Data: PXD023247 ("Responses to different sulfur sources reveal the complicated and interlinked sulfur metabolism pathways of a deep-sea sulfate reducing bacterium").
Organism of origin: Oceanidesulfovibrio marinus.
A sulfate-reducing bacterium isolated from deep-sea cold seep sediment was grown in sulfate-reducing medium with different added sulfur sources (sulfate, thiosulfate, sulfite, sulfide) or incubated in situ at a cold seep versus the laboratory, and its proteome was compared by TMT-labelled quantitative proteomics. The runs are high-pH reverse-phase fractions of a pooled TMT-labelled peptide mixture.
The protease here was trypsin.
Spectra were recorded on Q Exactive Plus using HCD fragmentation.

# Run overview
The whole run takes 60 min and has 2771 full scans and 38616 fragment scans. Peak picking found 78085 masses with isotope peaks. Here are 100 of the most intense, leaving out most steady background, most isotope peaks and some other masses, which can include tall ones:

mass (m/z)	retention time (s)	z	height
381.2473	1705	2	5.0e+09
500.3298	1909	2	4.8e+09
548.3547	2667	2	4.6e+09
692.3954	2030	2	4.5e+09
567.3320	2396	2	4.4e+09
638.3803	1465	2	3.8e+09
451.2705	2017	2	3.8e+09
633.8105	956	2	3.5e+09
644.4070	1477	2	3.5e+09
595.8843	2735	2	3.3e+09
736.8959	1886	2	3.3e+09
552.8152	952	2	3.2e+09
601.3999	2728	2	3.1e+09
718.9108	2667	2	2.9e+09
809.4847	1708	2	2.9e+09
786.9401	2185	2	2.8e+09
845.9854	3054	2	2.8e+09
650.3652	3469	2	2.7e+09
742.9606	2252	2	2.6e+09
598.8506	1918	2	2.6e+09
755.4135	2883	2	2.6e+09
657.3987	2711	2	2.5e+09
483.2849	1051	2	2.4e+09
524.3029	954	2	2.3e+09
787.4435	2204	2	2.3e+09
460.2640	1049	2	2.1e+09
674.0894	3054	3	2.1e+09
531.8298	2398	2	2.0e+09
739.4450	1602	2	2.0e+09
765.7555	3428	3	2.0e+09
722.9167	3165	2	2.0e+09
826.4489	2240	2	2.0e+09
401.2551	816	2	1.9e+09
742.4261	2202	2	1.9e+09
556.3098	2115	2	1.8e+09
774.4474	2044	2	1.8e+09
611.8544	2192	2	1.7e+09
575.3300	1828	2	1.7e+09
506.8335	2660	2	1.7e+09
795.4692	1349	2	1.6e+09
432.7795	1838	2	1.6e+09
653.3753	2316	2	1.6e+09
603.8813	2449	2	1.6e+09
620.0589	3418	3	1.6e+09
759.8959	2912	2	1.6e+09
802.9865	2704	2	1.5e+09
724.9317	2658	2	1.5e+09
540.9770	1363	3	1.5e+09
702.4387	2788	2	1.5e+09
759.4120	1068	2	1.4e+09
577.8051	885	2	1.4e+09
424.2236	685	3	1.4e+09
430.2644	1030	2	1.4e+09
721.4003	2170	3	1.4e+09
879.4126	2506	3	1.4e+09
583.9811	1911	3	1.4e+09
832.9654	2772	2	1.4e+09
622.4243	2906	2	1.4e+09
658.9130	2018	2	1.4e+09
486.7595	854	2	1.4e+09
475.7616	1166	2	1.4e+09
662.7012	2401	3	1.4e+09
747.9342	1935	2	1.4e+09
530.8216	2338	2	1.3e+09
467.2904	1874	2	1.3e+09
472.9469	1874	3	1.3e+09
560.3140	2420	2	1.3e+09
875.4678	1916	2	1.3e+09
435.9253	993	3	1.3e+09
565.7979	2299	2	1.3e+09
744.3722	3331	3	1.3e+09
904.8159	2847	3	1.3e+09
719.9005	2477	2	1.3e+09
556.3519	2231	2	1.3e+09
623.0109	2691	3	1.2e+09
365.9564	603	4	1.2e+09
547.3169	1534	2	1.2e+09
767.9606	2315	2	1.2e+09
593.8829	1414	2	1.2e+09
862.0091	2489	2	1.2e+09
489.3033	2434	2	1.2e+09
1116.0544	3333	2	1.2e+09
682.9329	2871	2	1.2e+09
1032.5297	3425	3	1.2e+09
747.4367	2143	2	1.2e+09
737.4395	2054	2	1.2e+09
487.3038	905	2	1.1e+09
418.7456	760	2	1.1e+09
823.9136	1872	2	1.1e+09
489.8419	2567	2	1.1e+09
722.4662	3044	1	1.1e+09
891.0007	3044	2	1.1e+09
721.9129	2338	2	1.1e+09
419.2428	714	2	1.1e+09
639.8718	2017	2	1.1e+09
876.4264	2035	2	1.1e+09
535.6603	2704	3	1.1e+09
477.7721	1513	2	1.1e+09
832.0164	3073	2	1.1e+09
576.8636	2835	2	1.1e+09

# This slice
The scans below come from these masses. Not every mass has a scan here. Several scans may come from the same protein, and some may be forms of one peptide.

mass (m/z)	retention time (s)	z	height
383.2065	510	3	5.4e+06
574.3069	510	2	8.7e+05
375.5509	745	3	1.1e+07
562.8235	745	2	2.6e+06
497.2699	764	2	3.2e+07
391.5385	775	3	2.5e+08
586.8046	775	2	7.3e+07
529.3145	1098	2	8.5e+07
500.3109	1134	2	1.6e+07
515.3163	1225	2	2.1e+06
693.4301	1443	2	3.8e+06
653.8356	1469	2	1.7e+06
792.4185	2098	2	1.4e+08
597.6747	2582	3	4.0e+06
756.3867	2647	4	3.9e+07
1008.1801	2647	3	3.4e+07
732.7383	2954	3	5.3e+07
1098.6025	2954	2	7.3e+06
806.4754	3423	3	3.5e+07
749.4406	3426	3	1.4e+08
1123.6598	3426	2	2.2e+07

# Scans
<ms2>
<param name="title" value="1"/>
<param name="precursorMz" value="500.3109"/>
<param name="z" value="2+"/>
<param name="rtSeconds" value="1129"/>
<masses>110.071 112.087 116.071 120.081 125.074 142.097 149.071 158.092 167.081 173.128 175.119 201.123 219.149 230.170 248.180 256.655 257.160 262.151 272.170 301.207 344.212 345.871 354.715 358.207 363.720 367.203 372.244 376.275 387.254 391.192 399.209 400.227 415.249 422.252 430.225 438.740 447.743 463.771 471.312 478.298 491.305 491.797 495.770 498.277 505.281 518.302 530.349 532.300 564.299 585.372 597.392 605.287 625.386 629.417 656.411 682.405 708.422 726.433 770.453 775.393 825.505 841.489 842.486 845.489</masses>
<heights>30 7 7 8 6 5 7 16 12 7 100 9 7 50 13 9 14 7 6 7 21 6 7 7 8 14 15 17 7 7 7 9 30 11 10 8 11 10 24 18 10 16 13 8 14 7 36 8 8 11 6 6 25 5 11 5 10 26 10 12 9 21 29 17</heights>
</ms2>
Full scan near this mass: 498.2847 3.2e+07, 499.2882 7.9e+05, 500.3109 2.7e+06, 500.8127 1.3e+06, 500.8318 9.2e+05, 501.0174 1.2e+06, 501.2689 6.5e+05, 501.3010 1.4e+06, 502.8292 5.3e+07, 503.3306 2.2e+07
Best candidate: (tmt)-NAPITVR
Confidence in the match: 98%
Source protein: Beta-phosphoglucomutase (DQK91_13155, A0A6P1ZF19)
Interpreted peaks:
112.087 → Imm-R-NH3
158.092 → y1-NH3
175.119 → y1
230.170 → whole tag
257.160 → y2-NH3
344.212 → b1
358.207 → y3-NH3
387.254 → a2
415.249 → b2
491.305 → precursor-H2O 2+
491.797 → precursor-NH3 2+
585.372 → y5
597.392 → a4
625.386 → b4
656.411 → y6
708.422 → b5-H2O
726.433 → b5
825.505 → b6

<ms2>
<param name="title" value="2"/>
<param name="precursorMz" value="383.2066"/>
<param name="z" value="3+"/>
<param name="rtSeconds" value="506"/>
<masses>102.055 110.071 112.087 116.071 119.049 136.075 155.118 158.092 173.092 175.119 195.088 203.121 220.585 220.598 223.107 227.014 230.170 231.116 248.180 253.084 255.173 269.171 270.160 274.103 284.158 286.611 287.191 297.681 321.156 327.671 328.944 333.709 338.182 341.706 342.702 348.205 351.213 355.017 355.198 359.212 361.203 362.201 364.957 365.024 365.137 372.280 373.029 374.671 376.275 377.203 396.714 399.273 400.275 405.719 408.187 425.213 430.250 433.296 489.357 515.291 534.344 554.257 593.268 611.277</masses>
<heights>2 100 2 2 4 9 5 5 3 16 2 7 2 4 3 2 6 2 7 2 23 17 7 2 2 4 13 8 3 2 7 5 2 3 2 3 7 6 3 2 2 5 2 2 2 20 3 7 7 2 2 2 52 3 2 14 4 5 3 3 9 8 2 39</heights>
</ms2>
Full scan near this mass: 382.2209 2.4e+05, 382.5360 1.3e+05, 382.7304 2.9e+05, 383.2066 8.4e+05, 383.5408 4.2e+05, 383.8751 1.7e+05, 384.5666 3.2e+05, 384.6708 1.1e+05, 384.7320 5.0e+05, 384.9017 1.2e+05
Best candidate: (tmt)-GLHGESYR
Confidence in the match: 99%
Source protein: Beta-phosphoglucomutase (DQK91_13155, A0A6P1ZF19)
Interpreted peaks:
102.055 → Imm-E
110.071 → Imm-H
112.087 → Imm-R-NH3
136.075 → Imm-Y
158.092 → y1-NH3
175.119 → y1
195.088 → internal HG
230.170 → whole tag
269.171 → b3 2+
274.103 → internal GES
287.191 → b1
297.681 → b4 2+
321.156 → y2-NH3
338.182 → y2
362.201 → b5 2+
372.280 → a2
374.671 → y6 2+
377.203 → precursor-H2O 3+
396.714 → b6-H2O 2+
400.275 → b2
405.719 → b6 2+
408.187 → y3-NH3
425.213 → y3
554.257 → y4
593.268 → y5-H2O
611.277 → y5

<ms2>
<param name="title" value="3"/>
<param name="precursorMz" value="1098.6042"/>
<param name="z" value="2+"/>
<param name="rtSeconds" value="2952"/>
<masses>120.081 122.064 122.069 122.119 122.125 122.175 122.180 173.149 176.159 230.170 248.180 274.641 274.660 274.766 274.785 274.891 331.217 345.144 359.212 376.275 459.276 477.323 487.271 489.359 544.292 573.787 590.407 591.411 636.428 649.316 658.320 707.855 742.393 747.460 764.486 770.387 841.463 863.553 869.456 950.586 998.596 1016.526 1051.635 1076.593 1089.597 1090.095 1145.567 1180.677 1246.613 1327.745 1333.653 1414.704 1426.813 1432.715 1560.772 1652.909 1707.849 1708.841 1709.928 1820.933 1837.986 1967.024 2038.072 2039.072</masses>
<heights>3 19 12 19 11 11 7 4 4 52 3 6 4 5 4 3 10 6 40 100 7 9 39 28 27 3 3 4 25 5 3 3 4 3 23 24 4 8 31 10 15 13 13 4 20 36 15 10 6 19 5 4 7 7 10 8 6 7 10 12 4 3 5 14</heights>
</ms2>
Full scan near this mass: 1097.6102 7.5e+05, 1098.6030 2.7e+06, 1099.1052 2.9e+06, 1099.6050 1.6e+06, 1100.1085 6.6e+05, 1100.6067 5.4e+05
Best candidate: (tmt)-EQGPEVFETSVQFIK(tmt)
Confidence in the match: 99%
Source protein: Beta-phosphoglucomutase (DQK91_13155, A0A6P1ZF19)
Interpreted peaks:
120.081 → Imm-F
230.170 → whole tag
331.217 → a1
359.212 → b1
376.275 → y1
459.276 → a2
487.271 → b2
489.359 → y2
544.292 → b3
636.428 → y3
742.393 → a5
747.460 → y4-NH3
764.486 → y4
770.387 → b5
841.463 → a6
863.553 → y5
869.456 → b6
950.586 → y6
1016.526 → b7
1051.635 → y7
1089.597 → precursor-H2O 2+
1090.095 → precursor-NH3 2+
1145.567 → b8
1180.677 → y8
1246.613 → b9
1327.745 → y9
1333.653 → b10
1414.704 → b11-H2O
1426.813 → y10
1432.715 → b11
1560.772 → b12
1652.909 → y12
1707.849 → b13
1708.841 → b13 iso1
1709.928 → y13
1820.933 → b14
1837.986 → y14

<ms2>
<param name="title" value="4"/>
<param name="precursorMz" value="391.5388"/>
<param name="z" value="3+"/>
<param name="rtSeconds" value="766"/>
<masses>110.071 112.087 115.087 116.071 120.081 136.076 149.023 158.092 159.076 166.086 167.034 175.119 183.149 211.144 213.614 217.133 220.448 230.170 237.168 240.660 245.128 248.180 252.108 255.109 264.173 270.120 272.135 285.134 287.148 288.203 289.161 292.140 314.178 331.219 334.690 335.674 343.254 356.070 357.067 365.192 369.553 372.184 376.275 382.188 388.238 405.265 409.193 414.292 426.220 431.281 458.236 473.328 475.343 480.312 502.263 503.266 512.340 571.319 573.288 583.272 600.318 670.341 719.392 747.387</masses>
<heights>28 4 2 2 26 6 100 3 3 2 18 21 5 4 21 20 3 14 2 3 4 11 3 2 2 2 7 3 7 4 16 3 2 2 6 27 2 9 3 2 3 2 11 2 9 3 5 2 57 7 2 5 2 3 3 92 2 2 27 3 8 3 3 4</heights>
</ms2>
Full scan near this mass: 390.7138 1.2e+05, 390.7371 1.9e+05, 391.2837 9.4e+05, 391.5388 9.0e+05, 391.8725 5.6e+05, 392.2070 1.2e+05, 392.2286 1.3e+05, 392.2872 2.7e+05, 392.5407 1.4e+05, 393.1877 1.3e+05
Best candidate: (tmt)-TGDPFHNR
Confidence in the match: 99%
Source protein: DNA-directed RNA polymerase subunit beta (rpoB, A0ABX6NLD5)
Interpreted peaks:
110.071 → Imm-H
112.087 → Imm-R-NH3
120.081 → Imm-F
158.092 → y1-NH3
175.119 → y1
213.614 → y3 2+
217.133 → internal PF-CO
230.170 → whole tag
245.128 → internal PF
252.108 → internal HN
272.135 → y2-NH3
285.134 → internal FH
287.148 → y4 2+
289.161 → y2
331.219 → b1
335.674 → y5 2+
382.188 → internal PFH
388.238 → b2
409.193 → y3-NH3
426.220 → y3
503.266 → b3
573.288 → y4
600.318 → b4
670.341 → y5
719.392 → a5
747.387 → b5

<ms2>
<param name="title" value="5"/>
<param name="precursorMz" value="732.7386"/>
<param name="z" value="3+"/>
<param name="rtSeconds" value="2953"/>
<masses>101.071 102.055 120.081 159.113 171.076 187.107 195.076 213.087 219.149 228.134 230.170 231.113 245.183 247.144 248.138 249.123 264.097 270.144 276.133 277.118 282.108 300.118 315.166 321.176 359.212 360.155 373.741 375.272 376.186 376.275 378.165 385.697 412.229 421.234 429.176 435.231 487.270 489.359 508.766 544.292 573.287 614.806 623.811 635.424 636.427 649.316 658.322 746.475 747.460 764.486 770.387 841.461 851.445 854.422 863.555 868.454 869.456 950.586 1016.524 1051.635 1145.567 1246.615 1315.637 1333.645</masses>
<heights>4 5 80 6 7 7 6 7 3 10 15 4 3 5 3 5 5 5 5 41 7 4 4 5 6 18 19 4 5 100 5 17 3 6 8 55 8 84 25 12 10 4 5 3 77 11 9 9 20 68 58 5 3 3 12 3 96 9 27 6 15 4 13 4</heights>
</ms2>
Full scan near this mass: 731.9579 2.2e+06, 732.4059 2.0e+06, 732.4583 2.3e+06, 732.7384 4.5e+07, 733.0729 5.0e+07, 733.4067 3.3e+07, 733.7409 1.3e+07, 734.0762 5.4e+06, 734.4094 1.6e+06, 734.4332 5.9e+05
The same neutral mass as scan 3, in a different charge state and at about the same time. The peaks in common include that scan's b10, y1, y2, y3, y4, y5, y6 and y7.
Best candidate: (tmt)-EQGPEVFETSVQFIK(tmt)
Confidence in the match: 99%
Source protein: Beta-phosphoglucomutase (DQK91_13155, A0A6P1ZF19)
Interpreted peaks:
101.071 → Imm-Q
102.055 → Imm-E
120.081 → Imm-F
159.113 → internal SV-CO
187.107 → internal SV
219.149 → internal VF-CO
228.134 → internal VQ
230.170 → whole tag
245.183 → y2 2+
247.144 → internal VF
248.138 → internal QF-CO
249.123 → internal FE-CO
276.133 → internal QF
277.118 → internal FE
315.166 → internal SVQ
359.212 → b1
360.155 → internal FET-H2O
376.186 → internal EVF
376.275 → y1
378.165 → internal FET
487.270 → b2
489.359 → y2
544.292 → b3
636.427 → y3
746.475 → y4-H2O
747.460 → y4-NH3
764.486 → y4
770.387 → b5
841.461 → a6
851.445 → b6-H2O
863.555 → y5
869.456 → b6
950.586 → y6
1016.524 → b7
1051.635 → y7
1145.567 → b8
1246.615 → b9
1315.637 → b10-H2O
1333.645 → b10

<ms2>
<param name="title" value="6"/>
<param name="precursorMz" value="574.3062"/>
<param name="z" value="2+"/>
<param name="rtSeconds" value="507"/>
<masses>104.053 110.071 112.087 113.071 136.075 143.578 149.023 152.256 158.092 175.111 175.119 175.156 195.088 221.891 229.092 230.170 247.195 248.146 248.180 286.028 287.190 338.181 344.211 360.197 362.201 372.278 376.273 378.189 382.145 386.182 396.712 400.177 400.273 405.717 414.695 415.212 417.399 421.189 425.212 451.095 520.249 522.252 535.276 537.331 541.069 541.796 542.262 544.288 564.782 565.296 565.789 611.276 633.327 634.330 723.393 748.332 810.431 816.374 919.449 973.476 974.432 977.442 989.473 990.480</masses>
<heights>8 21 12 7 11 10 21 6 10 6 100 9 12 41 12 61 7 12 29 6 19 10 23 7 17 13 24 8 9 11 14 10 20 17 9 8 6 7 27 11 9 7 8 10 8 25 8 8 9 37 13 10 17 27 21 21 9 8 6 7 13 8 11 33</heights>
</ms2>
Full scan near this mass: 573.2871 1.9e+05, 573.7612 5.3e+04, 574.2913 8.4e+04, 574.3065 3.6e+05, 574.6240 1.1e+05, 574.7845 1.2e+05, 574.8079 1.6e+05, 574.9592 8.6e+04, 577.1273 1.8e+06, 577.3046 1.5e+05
Same neutral mass as scan 2, in a different charge state and at about the same time. Shared peaks include that scan's b1, b2, b5 2+, b6 2+, y1, y2, y3 and y5.
Best candidate: (tmt)-GLHGESYR
Confidence in the match: 99%
Source protein: Beta-phosphoglucomutase (DQK91_13155, A0A6P1ZF19)
Interpreted peaks:
110.071 → Imm-H
112.087 → Imm-R-NH3
136.075 → Imm-Y
158.092 → y1-NH3
175.119 → y1
195.088 → internal HG
230.170 → whole tag
287.190 → b1
338.181 → y2
362.201 → b5 2+
372.278 → a2
396.712 → b6-H2O 2+
400.273 → b2
405.717 → b6 2+
425.212 → y3
537.331 → b3
565.296 → precursor-H2O 2+
565.789 → precursor-NH3 2+
611.276 → y5
723.393 → b5
748.332 → y6
810.431 → b6

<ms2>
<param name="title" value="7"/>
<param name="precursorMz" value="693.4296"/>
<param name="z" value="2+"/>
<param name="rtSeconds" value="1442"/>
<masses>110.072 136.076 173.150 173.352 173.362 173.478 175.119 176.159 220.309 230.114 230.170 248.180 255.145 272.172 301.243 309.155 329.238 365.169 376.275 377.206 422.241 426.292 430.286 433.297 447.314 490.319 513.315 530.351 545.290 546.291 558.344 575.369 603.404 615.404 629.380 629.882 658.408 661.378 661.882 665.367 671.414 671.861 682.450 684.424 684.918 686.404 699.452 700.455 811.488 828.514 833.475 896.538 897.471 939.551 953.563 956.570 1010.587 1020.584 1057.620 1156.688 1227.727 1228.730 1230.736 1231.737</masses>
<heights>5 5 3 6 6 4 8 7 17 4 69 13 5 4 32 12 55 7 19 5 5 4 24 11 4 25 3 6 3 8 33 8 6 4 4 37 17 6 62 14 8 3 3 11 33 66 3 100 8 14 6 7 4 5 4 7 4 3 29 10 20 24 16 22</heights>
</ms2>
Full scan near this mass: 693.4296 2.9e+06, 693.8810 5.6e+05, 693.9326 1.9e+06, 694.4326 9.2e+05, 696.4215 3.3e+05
Best candidate: (tmt)-VTQQPLGGK(tmt)
Confidence in the match: 99%
Source protein: DNA-directed RNA polymerase subunit beta (rpoB, A0ABX6NLD5)
Interpreted peaks:
230.114 → internal TQ
230.170 → whole tag
301.243 → a1
329.238 → b1
376.275 → y1
430.286 → b2
433.297 → y2
490.319 → y3
530.351 → a3
558.344 → b3
603.404 → y4
658.408 → a4
684.424 → precursor-H2O 2+
684.918 → precursor-NH3 2+
686.404 → b4
700.455 → y5
811.488 → y6-NH3
828.514 → y6
896.538 → b6
939.551 → y7-NH3
953.563 → b7
956.570 → y7
1010.587 → b8
1057.620 → y8

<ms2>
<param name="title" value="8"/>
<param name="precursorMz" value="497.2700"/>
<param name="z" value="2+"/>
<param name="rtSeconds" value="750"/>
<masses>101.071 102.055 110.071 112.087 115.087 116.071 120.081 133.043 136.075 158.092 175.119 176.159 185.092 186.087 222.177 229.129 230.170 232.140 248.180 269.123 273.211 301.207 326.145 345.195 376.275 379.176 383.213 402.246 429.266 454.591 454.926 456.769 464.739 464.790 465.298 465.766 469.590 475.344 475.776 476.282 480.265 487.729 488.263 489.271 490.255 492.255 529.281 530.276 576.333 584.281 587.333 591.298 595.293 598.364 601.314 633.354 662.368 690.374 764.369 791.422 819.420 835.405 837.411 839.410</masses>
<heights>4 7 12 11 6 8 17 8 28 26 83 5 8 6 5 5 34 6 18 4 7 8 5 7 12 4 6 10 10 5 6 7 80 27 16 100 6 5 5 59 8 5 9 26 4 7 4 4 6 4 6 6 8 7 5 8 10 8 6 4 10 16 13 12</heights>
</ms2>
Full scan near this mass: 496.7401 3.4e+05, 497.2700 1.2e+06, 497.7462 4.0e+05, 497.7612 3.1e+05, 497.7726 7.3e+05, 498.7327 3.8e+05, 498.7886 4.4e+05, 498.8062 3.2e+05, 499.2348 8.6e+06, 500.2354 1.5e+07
Best candidate: (tmt)-AQFGGQ(deam)R
Confidence in the match: 95%
Close rivals: (tmt)-AQGFADR [5%]
The evidence is split between these peptides.
Source protein: DNA-directed RNA polymerase subunit beta (rpoB, A0ABX6NLD5)
Interpreted peaks for the first candidate:
101.071 → Imm-Q
112.087 → Imm-R-NH3
120.081 → Imm-F
158.092 → y1-NH3
175.119 → y1
230.170 → whole tag
273.211 → a1
301.207 → b1
429.266 → b2
488.263 → precursor-H2O 2+
576.333 → b3
633.354 → b4
690.374 → b5
791.422 → a6
819.420 → b6

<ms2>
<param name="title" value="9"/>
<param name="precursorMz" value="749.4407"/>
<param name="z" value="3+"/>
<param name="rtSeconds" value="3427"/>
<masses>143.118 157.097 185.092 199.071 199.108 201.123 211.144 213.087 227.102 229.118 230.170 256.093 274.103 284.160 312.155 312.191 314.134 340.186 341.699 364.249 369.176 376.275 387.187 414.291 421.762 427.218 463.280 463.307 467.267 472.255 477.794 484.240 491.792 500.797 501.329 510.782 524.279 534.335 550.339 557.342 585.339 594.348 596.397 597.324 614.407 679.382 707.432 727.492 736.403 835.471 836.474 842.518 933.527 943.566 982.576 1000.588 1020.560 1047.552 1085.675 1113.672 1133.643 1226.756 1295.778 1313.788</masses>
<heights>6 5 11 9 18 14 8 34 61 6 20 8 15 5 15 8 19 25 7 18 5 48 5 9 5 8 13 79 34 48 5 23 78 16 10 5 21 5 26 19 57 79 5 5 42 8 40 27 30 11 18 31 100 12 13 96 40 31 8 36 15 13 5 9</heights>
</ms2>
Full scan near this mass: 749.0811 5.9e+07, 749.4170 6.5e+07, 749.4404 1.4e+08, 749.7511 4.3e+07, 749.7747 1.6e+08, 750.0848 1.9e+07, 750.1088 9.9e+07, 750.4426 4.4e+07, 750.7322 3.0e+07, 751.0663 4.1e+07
Best candidate: (tmt)-ALSLLDTGILSPEIMSK(tmt)
Confidence in the match: 99%
Source protein: Beta-phosphoglucomutase (DQK91_13155, A0A6P1ZF19)
Interpreted peaks:
157.097 → internal SP-CO
185.092 → internal SP
199.108 → internal PE-CO
201.123 → internal LS
227.102 → internal PE
229.118 → internal LD
230.170 → whole tag
256.093 → internal DTG-H2O
274.103 → internal DTG
314.134 → internal SPE
340.186 → internal PEI
376.275 → y1
387.187 → internal LDTG
414.291 → b2
427.218 → internal LSPE
463.307 → y2
467.267 → y6 2+
510.782 → y7 2+
594.348 → y3
596.397 → b4-H2O
614.407 → b4
707.432 → y4
727.492 → b5
836.474 → y5
842.518 → b6
933.527 → y6
943.566 → b7
982.576 → b8-H2O
1000.588 → b8
1020.560 → y7
1085.675 → a9
1113.672 → b9
1133.643 → y8
1226.756 → b10
1295.778 → b11-H2O
1313.788 → b11

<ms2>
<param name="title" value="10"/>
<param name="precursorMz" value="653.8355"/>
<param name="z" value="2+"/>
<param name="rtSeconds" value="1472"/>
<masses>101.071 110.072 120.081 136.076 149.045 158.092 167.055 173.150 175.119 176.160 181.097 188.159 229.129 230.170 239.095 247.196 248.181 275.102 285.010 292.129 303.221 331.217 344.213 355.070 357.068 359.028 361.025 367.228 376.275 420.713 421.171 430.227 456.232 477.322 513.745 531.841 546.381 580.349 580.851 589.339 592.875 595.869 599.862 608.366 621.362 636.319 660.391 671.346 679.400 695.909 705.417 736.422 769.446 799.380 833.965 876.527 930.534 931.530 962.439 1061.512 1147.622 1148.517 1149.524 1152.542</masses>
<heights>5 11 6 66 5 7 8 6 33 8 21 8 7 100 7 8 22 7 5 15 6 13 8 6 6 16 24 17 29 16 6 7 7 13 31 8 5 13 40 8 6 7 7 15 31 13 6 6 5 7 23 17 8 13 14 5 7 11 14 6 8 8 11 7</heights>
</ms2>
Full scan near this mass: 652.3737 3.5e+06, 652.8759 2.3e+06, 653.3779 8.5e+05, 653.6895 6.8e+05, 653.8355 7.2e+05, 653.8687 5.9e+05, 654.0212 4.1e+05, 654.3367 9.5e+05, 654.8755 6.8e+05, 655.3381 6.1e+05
Best candidate: (tmt)-NYEYYVAR
Confidence in the match: 99%
Source protein: Beta-phosphoglucomutase (DQK91_13155, A0A6P1ZF19)
Interpreted peaks:
136.076 → Imm-Y
158.092 → y1-NH3
175.119 → y1
229.129 → y2-NH3
230.170 → whole tag
344.213 → b1
636.319 → b3
671.346 → y5
799.380 → b4
962.439 → b5
1061.512 → b6

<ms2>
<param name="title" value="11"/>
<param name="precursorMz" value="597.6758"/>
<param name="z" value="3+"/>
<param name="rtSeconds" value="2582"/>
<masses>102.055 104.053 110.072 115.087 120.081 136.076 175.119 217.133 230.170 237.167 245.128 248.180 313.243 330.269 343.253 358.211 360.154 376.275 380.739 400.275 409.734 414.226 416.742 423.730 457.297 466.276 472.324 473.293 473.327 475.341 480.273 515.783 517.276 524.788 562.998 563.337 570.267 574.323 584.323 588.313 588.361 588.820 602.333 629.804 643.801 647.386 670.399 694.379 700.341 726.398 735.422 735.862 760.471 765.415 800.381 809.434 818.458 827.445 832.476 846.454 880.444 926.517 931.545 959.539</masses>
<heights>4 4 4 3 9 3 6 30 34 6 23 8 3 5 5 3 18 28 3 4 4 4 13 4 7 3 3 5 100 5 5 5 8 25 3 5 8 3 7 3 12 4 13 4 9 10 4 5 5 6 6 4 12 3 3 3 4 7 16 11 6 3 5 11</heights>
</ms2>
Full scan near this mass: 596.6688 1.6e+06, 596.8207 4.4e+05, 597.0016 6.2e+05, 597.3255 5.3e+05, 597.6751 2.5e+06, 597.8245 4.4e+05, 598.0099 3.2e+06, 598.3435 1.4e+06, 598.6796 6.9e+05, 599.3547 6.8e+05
Best candidate: EDK(tmt)PFLPFDPK(tmt)
Confidence in the match: 99%
Source protein: Beta-phosphoglucomutase (DQK91_13155, A0A6P1ZF19)
Interpreted peaks:
102.055 → a1
120.081 → Imm-F
217.133 → internal PF-CO
230.170 → whole tag
237.167 → y2 2+
245.128 → internal PF
358.211 → internal PFL
360.154 → internal PFD
376.275 → y1
416.742 → y5 2+
423.730 → b5 2+
473.293 → internal DK(tmt)
473.327 → y2
480.273 → b6 2+
584.323 → b3-H2O
588.361 → y3
602.333 → b3
735.422 → y4
818.458 → a5
832.476 → y5
846.454 → b5
931.545 → a6
959.539 → b6

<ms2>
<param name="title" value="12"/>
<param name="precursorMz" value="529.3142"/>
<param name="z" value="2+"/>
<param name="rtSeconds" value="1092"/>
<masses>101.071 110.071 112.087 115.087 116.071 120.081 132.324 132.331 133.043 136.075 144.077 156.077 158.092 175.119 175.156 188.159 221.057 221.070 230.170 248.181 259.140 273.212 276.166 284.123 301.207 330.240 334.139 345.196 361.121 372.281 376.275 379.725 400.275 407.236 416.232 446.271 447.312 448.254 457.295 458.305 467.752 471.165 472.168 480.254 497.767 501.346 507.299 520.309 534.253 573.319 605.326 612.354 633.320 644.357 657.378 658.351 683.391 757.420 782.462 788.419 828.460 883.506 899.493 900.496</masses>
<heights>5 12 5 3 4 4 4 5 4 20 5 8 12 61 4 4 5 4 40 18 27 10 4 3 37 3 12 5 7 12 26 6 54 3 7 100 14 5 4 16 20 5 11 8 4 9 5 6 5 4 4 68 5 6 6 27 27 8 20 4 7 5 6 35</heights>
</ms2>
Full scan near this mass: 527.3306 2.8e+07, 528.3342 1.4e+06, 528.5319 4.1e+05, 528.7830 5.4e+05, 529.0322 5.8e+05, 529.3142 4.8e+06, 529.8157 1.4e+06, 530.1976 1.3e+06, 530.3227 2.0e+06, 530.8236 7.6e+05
Best candidate: (tmt)-AVPDAVTR
Confidence in the match: 99%
Source protein: ABC transporter substrate-binding protein (E8L03_19535, A0ABX6NJW6)
Interpreted peaks:
112.087 → Imm-R-NH3
158.092 → y1-NH3
175.119 → y1
230.170 → whole tag
259.140 → y2-NH3
273.212 → a1
276.166 → y2
284.123 → internal PDA
301.207 → b1
372.281 → a2
400.275 → b2
446.271 → y4
520.309 → precursor-H2O 2+
612.354 → b4
658.351 → y6
683.391 → b5
757.420 → y7
782.462 → b6
883.506 → b7

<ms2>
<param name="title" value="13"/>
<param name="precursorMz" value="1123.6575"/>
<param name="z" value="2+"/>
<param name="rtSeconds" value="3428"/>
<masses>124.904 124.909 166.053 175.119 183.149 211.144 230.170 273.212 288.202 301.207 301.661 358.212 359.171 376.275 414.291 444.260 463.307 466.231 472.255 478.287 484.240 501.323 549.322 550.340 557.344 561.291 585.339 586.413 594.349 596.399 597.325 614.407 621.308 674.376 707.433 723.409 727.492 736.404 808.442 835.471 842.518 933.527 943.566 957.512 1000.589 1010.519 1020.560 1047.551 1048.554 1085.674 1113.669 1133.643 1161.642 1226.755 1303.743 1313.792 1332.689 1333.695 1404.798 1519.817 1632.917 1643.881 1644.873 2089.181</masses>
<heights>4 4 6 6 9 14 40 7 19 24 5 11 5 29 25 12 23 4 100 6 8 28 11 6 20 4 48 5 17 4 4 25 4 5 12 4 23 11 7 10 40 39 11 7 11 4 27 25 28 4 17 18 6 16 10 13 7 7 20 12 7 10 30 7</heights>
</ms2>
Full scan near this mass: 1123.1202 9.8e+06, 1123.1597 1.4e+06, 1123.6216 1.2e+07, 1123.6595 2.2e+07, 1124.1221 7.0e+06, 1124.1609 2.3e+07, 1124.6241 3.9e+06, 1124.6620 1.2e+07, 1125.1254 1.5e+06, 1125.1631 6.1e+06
Same neutral mass as scan 9, at another charge and at about the same time. Recurring here: scan 9's b11, y1, y2, y3, y4, y6, y7 and y8.
Best candidate: (tmt)-ALSLLDTGILSPEIMSK(tmt)
Confidence in the match: 99%
Source protein: Beta-phosphoglucomutase (DQK91_13155, A0A6P1ZF19)
Interpreted peaks:
230.170 → whole tag
273.212 → a1
301.207 → b1
376.275 → y1
414.291 → b2
463.307 → y2
501.323 → b3
586.413 → a4
594.349 → y3
596.399 → b4-H2O
614.407 → b4
707.433 → y4
727.492 → b5
808.442 → y13-NH3 2+
842.518 → b6
933.527 → y6
943.566 → b7
1000.589 → b8
1020.560 → y7
1085.674 → a9
1113.669 → b9
1133.643 → y8
1226.755 → b10
1303.743 → y10
1313.792 → b11
1404.798 → y11
1519.817 → y12
1632.917 → y13

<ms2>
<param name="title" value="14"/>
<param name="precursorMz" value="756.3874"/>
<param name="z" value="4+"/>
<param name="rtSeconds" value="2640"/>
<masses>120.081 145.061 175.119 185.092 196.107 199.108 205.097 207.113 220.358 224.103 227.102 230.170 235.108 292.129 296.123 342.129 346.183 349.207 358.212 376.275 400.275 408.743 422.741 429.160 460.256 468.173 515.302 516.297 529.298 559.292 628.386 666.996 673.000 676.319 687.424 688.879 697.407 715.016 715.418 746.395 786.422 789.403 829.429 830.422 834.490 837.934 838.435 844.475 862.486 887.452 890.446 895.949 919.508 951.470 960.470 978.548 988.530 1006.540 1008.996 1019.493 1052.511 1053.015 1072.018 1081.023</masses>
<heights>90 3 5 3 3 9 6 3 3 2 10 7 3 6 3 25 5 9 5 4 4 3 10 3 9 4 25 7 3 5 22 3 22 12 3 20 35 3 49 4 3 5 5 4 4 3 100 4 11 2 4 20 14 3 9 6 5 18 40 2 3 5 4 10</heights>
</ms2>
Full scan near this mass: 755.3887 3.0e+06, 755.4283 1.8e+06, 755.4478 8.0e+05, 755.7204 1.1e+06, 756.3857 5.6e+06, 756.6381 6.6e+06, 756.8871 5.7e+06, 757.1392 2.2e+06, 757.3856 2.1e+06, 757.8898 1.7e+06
Best candidate: (tmt)-GIDLSFGSPEDPSDK(tmt)ETIC(cam)GLGNR
Confidence in the match: 99%
Source protein: Beta-phosphoglucomutase (DQK91_13155, A0A6P1ZF19)
Interpreted peaks:
120.081 → Imm-F
145.061 → internal GS
175.119 → y1
185.092 → internal SP
199.108 → internal PE-CO
205.097 → internal FG
207.113 → internal SF-CO
227.102 → internal PE
230.170 → whole tag
235.108 → internal SF
292.129 → internal SFG
342.129 → internal PED
346.183 → y3
400.275 → b2
429.160 → internal SPED
515.302 → b3
559.292 → y13 3+
628.386 → b4
673.000 → y16 3+
676.319 → y6
687.424 → a5
688.879 → y10 2+
697.407 → b5-H2O
715.418 → b5
746.395 → y11 2+
786.422 → internal PSDK(tmt)E
789.403 → y7
829.429 → y13-H2O 2+
834.490 → a6
838.435 → y13 2+
844.475 → b6-H2O
862.486 → b6
890.446 → y8
895.949 → y14 2+
919.508 → b7
951.470 → y15-H2O 2+
960.470 → y15 2+
978.548 → a8
988.530 → b8-H2O
1006.540 → b8
1008.996 → y16 2+
1019.493 → y9
1052.511 → y17 2+
1053.015 → y17 2+ iso1
1072.018 → y18-H2O 2+
1081.023 → y18 2+

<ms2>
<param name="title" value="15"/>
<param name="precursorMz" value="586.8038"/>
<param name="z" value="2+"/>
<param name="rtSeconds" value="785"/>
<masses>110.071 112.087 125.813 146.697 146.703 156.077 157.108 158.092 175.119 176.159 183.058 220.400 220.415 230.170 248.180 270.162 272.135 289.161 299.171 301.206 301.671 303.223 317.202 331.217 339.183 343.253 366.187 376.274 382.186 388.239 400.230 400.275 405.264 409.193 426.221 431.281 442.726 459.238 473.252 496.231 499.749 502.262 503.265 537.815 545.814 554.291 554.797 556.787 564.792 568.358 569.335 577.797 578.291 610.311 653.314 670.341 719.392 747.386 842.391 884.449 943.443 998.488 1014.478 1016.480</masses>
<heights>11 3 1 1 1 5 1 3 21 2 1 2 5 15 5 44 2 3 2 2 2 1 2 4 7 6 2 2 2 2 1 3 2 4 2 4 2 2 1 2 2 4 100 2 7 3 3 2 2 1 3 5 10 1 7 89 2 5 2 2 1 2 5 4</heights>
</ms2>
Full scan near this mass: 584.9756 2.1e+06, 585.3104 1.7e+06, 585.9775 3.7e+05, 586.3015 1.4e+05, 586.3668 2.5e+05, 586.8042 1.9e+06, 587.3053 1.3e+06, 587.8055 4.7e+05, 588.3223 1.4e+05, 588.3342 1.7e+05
Same neutral mass as scan 4, in a different charge state and at about the same time. Recurring here: scan 4's b1, b2, b3, b5, y1, y2, y3 and y5.
Best candidate: (tmt)-TGDPFHNR
Confidence in the match: 99%
Source protein: DNA-directed RNA polymerase subunit beta (rpoB, A0ABX6NLD5)
Interpreted peaks:
110.071 → Imm-H
112.087 → Imm-R-NH3
157.108 → y1-H2O
158.092 → y1-NH3
175.119 → y1
230.170 → whole tag
272.135 → y2-NH3
289.161 → y2
303.223 → a1
331.217 → b1
382.186 → internal PFH
388.239 → b2
409.193 → y3-NH3
426.221 → y3
442.726 → b6 2+
496.231 → internal PFHN
499.749 → b7 2+
503.265 → b3
577.797 → precursor-H2O 2+
578.291 → precursor-NH3 2+
653.314 → y5-NH3
670.341 → y5
719.392 → a5
747.386 → b5
842.391 → y7
884.449 → b6
998.488 → b7

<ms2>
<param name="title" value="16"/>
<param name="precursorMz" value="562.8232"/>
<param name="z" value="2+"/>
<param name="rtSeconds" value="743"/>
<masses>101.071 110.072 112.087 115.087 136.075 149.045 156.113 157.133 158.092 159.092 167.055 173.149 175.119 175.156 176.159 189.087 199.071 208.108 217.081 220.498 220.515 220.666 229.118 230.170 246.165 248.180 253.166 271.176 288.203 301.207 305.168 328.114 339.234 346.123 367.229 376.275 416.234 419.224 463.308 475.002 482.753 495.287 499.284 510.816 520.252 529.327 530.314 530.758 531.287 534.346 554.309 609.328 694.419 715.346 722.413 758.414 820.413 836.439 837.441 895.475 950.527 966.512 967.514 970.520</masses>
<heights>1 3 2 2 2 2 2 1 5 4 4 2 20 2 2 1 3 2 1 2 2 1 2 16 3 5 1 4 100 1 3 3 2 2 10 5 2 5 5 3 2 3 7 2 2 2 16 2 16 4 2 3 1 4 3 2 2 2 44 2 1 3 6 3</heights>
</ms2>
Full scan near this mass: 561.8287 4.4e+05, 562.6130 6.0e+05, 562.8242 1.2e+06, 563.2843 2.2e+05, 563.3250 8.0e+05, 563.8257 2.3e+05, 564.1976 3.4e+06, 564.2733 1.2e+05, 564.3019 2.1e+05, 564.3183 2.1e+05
Best candidate: (tmt)-HQNLDLR
Confidence in the match: 98%
Source protein: Beta-phosphoglucomutase (DQK91_13155, A0A6P1ZF19)
Interpreted peaks:
101.071 → Imm-Q
110.072 → Imm-H
112.087 → Imm-R-NH3
158.092 → y1-NH3
175.119 → y1
229.118 → internal LD
230.170 → whole tag
271.176 → y2-NH3
288.203 → y2
339.234 → a1
367.229 → b1
419.224 → b5 2+
495.287 → b2
499.284 → y4-NH3
554.309 → precursor-NH3 2+
609.328 → b3
694.419 → a4
722.413 → b4
758.414 → y6
820.413 → b5-NH3
837.441 → b5
950.527 → b6

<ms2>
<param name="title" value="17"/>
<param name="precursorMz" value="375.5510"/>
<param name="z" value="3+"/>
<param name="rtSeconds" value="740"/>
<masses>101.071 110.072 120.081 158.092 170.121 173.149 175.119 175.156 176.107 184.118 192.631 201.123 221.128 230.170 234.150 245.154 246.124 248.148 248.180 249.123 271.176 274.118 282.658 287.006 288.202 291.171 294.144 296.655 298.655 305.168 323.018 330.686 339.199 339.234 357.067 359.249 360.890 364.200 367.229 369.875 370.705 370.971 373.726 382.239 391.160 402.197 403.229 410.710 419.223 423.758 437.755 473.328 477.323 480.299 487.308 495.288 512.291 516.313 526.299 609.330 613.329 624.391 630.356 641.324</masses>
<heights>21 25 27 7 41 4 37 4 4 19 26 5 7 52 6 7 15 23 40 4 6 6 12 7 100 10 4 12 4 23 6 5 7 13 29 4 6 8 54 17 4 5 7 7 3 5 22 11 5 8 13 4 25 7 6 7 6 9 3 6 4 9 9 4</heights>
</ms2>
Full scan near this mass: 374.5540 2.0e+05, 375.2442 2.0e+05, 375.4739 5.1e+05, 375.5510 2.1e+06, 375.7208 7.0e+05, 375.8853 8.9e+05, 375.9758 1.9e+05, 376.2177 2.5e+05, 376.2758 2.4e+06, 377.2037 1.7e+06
Same neutral mass as scan 16, in a different charge state and at about the same time. Recurring here: that scan's b1, b2, b3, b5 2+, y1 and y2.
Best candidate: (tmt)-HQNLDLR
Confidence in the match: 99%
Source protein: Beta-phosphoglucomutase (DQK91_13155, A0A6P1ZF19)
Interpreted peaks:
101.071 → Imm-Q
110.072 → Imm-H
158.092 → y1-NH3
175.119 → y1
184.118 → b1 2+
230.170 → whole tag
248.148 → b2 2+
271.176 → y2-NH3
288.202 → y2
296.655 → b3-NH3 2+
305.168 → b3 2+
339.234 → a1
367.229 → b1
369.875 → precursor-NH3 3+
370.705 → y6-H2O 2+
403.229 → y3
410.710 → b5-NH3 2+
419.223 → b5 2+
495.288 → b2
516.313 → y4
609.330 → b3
613.329 → y5-NH3
630.356 → y5

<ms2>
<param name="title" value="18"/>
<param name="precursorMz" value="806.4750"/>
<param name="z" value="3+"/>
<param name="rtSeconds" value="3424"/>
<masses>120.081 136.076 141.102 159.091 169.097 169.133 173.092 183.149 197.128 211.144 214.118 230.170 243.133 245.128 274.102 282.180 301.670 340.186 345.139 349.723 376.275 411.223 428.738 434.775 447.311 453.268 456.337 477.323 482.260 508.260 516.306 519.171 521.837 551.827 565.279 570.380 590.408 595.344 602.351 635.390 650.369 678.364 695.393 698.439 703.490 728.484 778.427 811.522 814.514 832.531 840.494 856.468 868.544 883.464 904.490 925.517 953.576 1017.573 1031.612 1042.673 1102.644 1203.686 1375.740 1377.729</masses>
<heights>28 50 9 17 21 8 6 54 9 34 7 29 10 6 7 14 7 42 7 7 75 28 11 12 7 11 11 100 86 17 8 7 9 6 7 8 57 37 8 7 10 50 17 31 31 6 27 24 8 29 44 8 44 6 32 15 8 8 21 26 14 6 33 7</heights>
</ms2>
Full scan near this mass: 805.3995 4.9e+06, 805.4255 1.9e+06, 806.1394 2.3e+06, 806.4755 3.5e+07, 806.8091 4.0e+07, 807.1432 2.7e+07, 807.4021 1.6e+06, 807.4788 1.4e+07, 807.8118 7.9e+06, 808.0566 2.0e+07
Best candidate: (tmt)-ILNQLGYATGDPIELLTK(tmt)
Confidence in the match: 99%
Source protein: Beta-phosphoglucomutase (DQK91_13155, A0A6P1ZF19)
Interpreted peaks:
136.076 → Imm-Y
173.092 → internal AT
183.149 → internal PI-CO
211.144 → internal PI
230.170 → whole tag
243.133 → internal IE
274.102 → internal TGD
340.186 → internal PIE
345.139 → internal ATGD
376.275 → y1
453.268 → internal PIEL
456.337 → b2
477.323 → y2
521.837 → y7 2+
570.380 → b3
590.408 → y3
698.439 → b4
703.490 → y4
811.522 → b5
832.531 → y5
868.544 → b6
1031.612 → b7
1042.673 → y7
1102.644 → b8
1203.686 → b9
1375.740 → b11

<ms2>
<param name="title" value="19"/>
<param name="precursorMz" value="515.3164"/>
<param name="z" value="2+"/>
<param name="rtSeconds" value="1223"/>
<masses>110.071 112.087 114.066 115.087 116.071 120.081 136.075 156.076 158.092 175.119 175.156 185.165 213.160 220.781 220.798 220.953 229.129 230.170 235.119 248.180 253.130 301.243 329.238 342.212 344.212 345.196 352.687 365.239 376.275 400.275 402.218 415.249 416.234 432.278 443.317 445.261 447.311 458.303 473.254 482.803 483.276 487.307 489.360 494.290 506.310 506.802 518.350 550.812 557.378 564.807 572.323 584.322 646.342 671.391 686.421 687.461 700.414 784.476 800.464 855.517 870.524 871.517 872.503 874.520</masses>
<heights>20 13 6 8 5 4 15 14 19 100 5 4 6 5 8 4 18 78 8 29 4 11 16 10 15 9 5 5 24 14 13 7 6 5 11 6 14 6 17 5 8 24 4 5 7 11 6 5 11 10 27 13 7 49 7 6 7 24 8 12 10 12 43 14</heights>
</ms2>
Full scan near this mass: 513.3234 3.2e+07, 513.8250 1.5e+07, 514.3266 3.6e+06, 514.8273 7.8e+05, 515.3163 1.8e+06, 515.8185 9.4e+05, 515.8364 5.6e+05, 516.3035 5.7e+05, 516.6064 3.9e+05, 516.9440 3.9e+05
Best candidate: (tmt)-NEVVLAR
Confidence in the match: 99%
Source protein: ABC transporter substrate-binding protein (E8L03_19535, A0ABX6NJW6)
Interpreted peaks:
112.087 → Imm-R-NH3
158.092 → y1-NH3
175.119 → y1
229.129 → y2-NH3
230.170 → whole tag
342.212 → y3-NH3
344.212 → b1
445.261 → a2
458.303 → y4
473.254 → b2
506.310 → precursor-H2O 2+
506.802 → precursor-NH3 2+
557.378 → y5
572.323 → b3
671.391 → b4
686.421 → y6
784.476 → b5
855.517 → b6

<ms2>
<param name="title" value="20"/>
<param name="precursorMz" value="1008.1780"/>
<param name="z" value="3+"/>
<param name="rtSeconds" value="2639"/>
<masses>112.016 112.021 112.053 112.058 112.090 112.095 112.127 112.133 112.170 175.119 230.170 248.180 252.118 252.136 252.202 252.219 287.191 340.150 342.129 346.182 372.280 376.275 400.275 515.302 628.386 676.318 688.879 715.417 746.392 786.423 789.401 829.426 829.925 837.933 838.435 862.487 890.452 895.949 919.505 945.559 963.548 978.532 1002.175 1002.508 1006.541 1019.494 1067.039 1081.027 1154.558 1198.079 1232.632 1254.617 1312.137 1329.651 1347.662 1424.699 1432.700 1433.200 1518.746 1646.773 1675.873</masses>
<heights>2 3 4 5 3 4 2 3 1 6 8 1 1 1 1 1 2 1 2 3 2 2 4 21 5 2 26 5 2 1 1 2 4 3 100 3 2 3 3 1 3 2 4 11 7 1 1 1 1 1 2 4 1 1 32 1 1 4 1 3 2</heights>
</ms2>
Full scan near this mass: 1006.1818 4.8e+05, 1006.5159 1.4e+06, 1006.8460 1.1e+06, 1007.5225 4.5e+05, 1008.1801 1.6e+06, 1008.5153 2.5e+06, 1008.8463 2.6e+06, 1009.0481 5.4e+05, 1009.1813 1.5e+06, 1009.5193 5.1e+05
The same neutral mass as scan 14, at another charge and at about the same time. Recurring here: scan 14's y7, y8, y9, y10 2+, y11 2+, y13 2+, y14 2+ and y18 2+.
Best candidate: (tmt)-GIDLSFGSPEDPSDK(tmt)ETIC(cam)GLGNR
Confidence in the match: 99%
Source protein: Beta-phosphoglucomutase (DQK91_13155, A0A6P1ZF19)
Interpreted peaks:
175.119 → y1
230.170 → whole tag
287.191 → b1
342.129 → internal PED
346.182 → y3
372.280 → a2
400.275 → b2
515.302 → b3
628.386 → b4
676.318 → y6
688.879 → y10 2+
715.417 → b5
746.392 → y11 2+
786.423 → internal PSDK(tmt)E
789.401 → y7
829.426 → y13-H2O 2+
829.925 → y13-NH3 2+
838.435 → y13 2+
862.487 → b6
890.452 → y8
895.949 → y14 2+
919.505 → b7
1002.175 → precursor-H2O 3+
1002.508 → precursor-H2O 3+ iso1
1006.541 → b8
1019.494 → y9
1067.039 → b16 2+
1081.027 → y18 2+
1154.558 → y19 2+
1198.079 → y20 2+
1232.632 → b10
1254.617 → y21 2+
1312.137 → y22 2+
1329.651 → b11-H2O
1347.662 → b11
1424.699 → b23 2+
1646.773 → b14
1675.873 → y13

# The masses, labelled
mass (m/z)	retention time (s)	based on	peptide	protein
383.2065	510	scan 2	(tmt)-GLHGESYR	Beta-phosphoglucomutase (A0A6P1ZF19)
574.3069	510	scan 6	(tmt)-GLHGESYR	Beta-phosphoglucomutase (A0A6P1ZF19)
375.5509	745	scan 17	(tmt)-HQNLDLR	Beta-phosphoglucomutase (A0A6P1ZF19)
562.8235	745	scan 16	(tmt)-HQNLDLR	Beta-phosphoglucomutase (A0A6P1ZF19)
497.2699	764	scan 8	(tmt)-AQFGGQ(deam)R	rpoB
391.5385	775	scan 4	(tmt)-TGDPFHNR	rpoB
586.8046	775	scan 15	(tmt)-TGDPFHNR	rpoB
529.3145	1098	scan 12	(tmt)-AVPDAVTR	ABC transporter substrate-binding protein (A0ABX6NJW6)
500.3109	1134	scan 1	(tmt)-NAPITVR	Beta-phosphoglucomutase (A0A6P1ZF19)
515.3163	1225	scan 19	(tmt)-NEVVLAR	ABC transporter substrate-binding protein (A0ABX6NJW6)
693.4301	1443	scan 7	(tmt)-VTQQPLGGK(tmt)	rpoB
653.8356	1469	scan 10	(tmt)-NYEYYVAR	Beta-phosphoglucomutase (A0A6P1ZF19)
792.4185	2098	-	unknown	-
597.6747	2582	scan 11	EDK(tmt)PFLPFDPK(tmt)	Beta-phosphoglucomutase (A0A6P1ZF19)
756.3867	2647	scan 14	(tmt)-GIDLSFGSPEDPSDK(tmt)ETIC(cam)GLGNR	Beta-phosphoglucomutase (A0A6P1ZF19)
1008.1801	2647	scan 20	(tmt)-GIDLSFGSPEDPSDK(tmt)ETIC(cam)GLGNR	Beta-phosphoglucomutase (A0A6P1ZF19)
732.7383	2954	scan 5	(tmt)-EQGPEVFETSVQFIK(tmt)	Beta-phosphoglucomutase (A0A6P1ZF19)
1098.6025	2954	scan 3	(tmt)-EQGPEVFETSVQFIK(tmt)	Beta-phosphoglucomutase (A0A6P1ZF19)
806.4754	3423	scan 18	(tmt)-ILNQLGYATGDPIELLTK(tmt)	Beta-phosphoglucomutase (A0A6P1ZF19)
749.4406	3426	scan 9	(tmt)-ALSLLDTGILSPEIMSK(tmt)	Beta-phosphoglucomutase (A0A6P1ZF19)
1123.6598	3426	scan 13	(tmt)-ALSLLDTGILSPEIMSK(tmt)	Beta-phosphoglucomutase (A0A6P1ZF19)

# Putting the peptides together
- Scans 1, 2, 3, 5, 6, 9, 10, 11, 13, 14, 16, 17, 18 and 20: 9 peptides of Beta-phosphoglucomutase (DQK91_13155, A0A6P1ZF19). These scans cover residues 43-53, 77-100, 111-125, 357-363, 409-415, 601-608, 782-798 and 893-918 of its 1059 residues.
- Scans 4, 7, 8 and 15: 3 peptides of DNA-directed RNA polymerase subunit beta (rpoB, A0ABX6NLD5). These scans cover residues 1233-1240 and 1270-1285 of its 1367 residues.
- Scans 12 and 19: 2 peptides of ABC transporter substrate-binding protein (E8L03_19535, A0ABX6NJW6). These scans cover residues 192-198 and 216-223 of its 517 residues.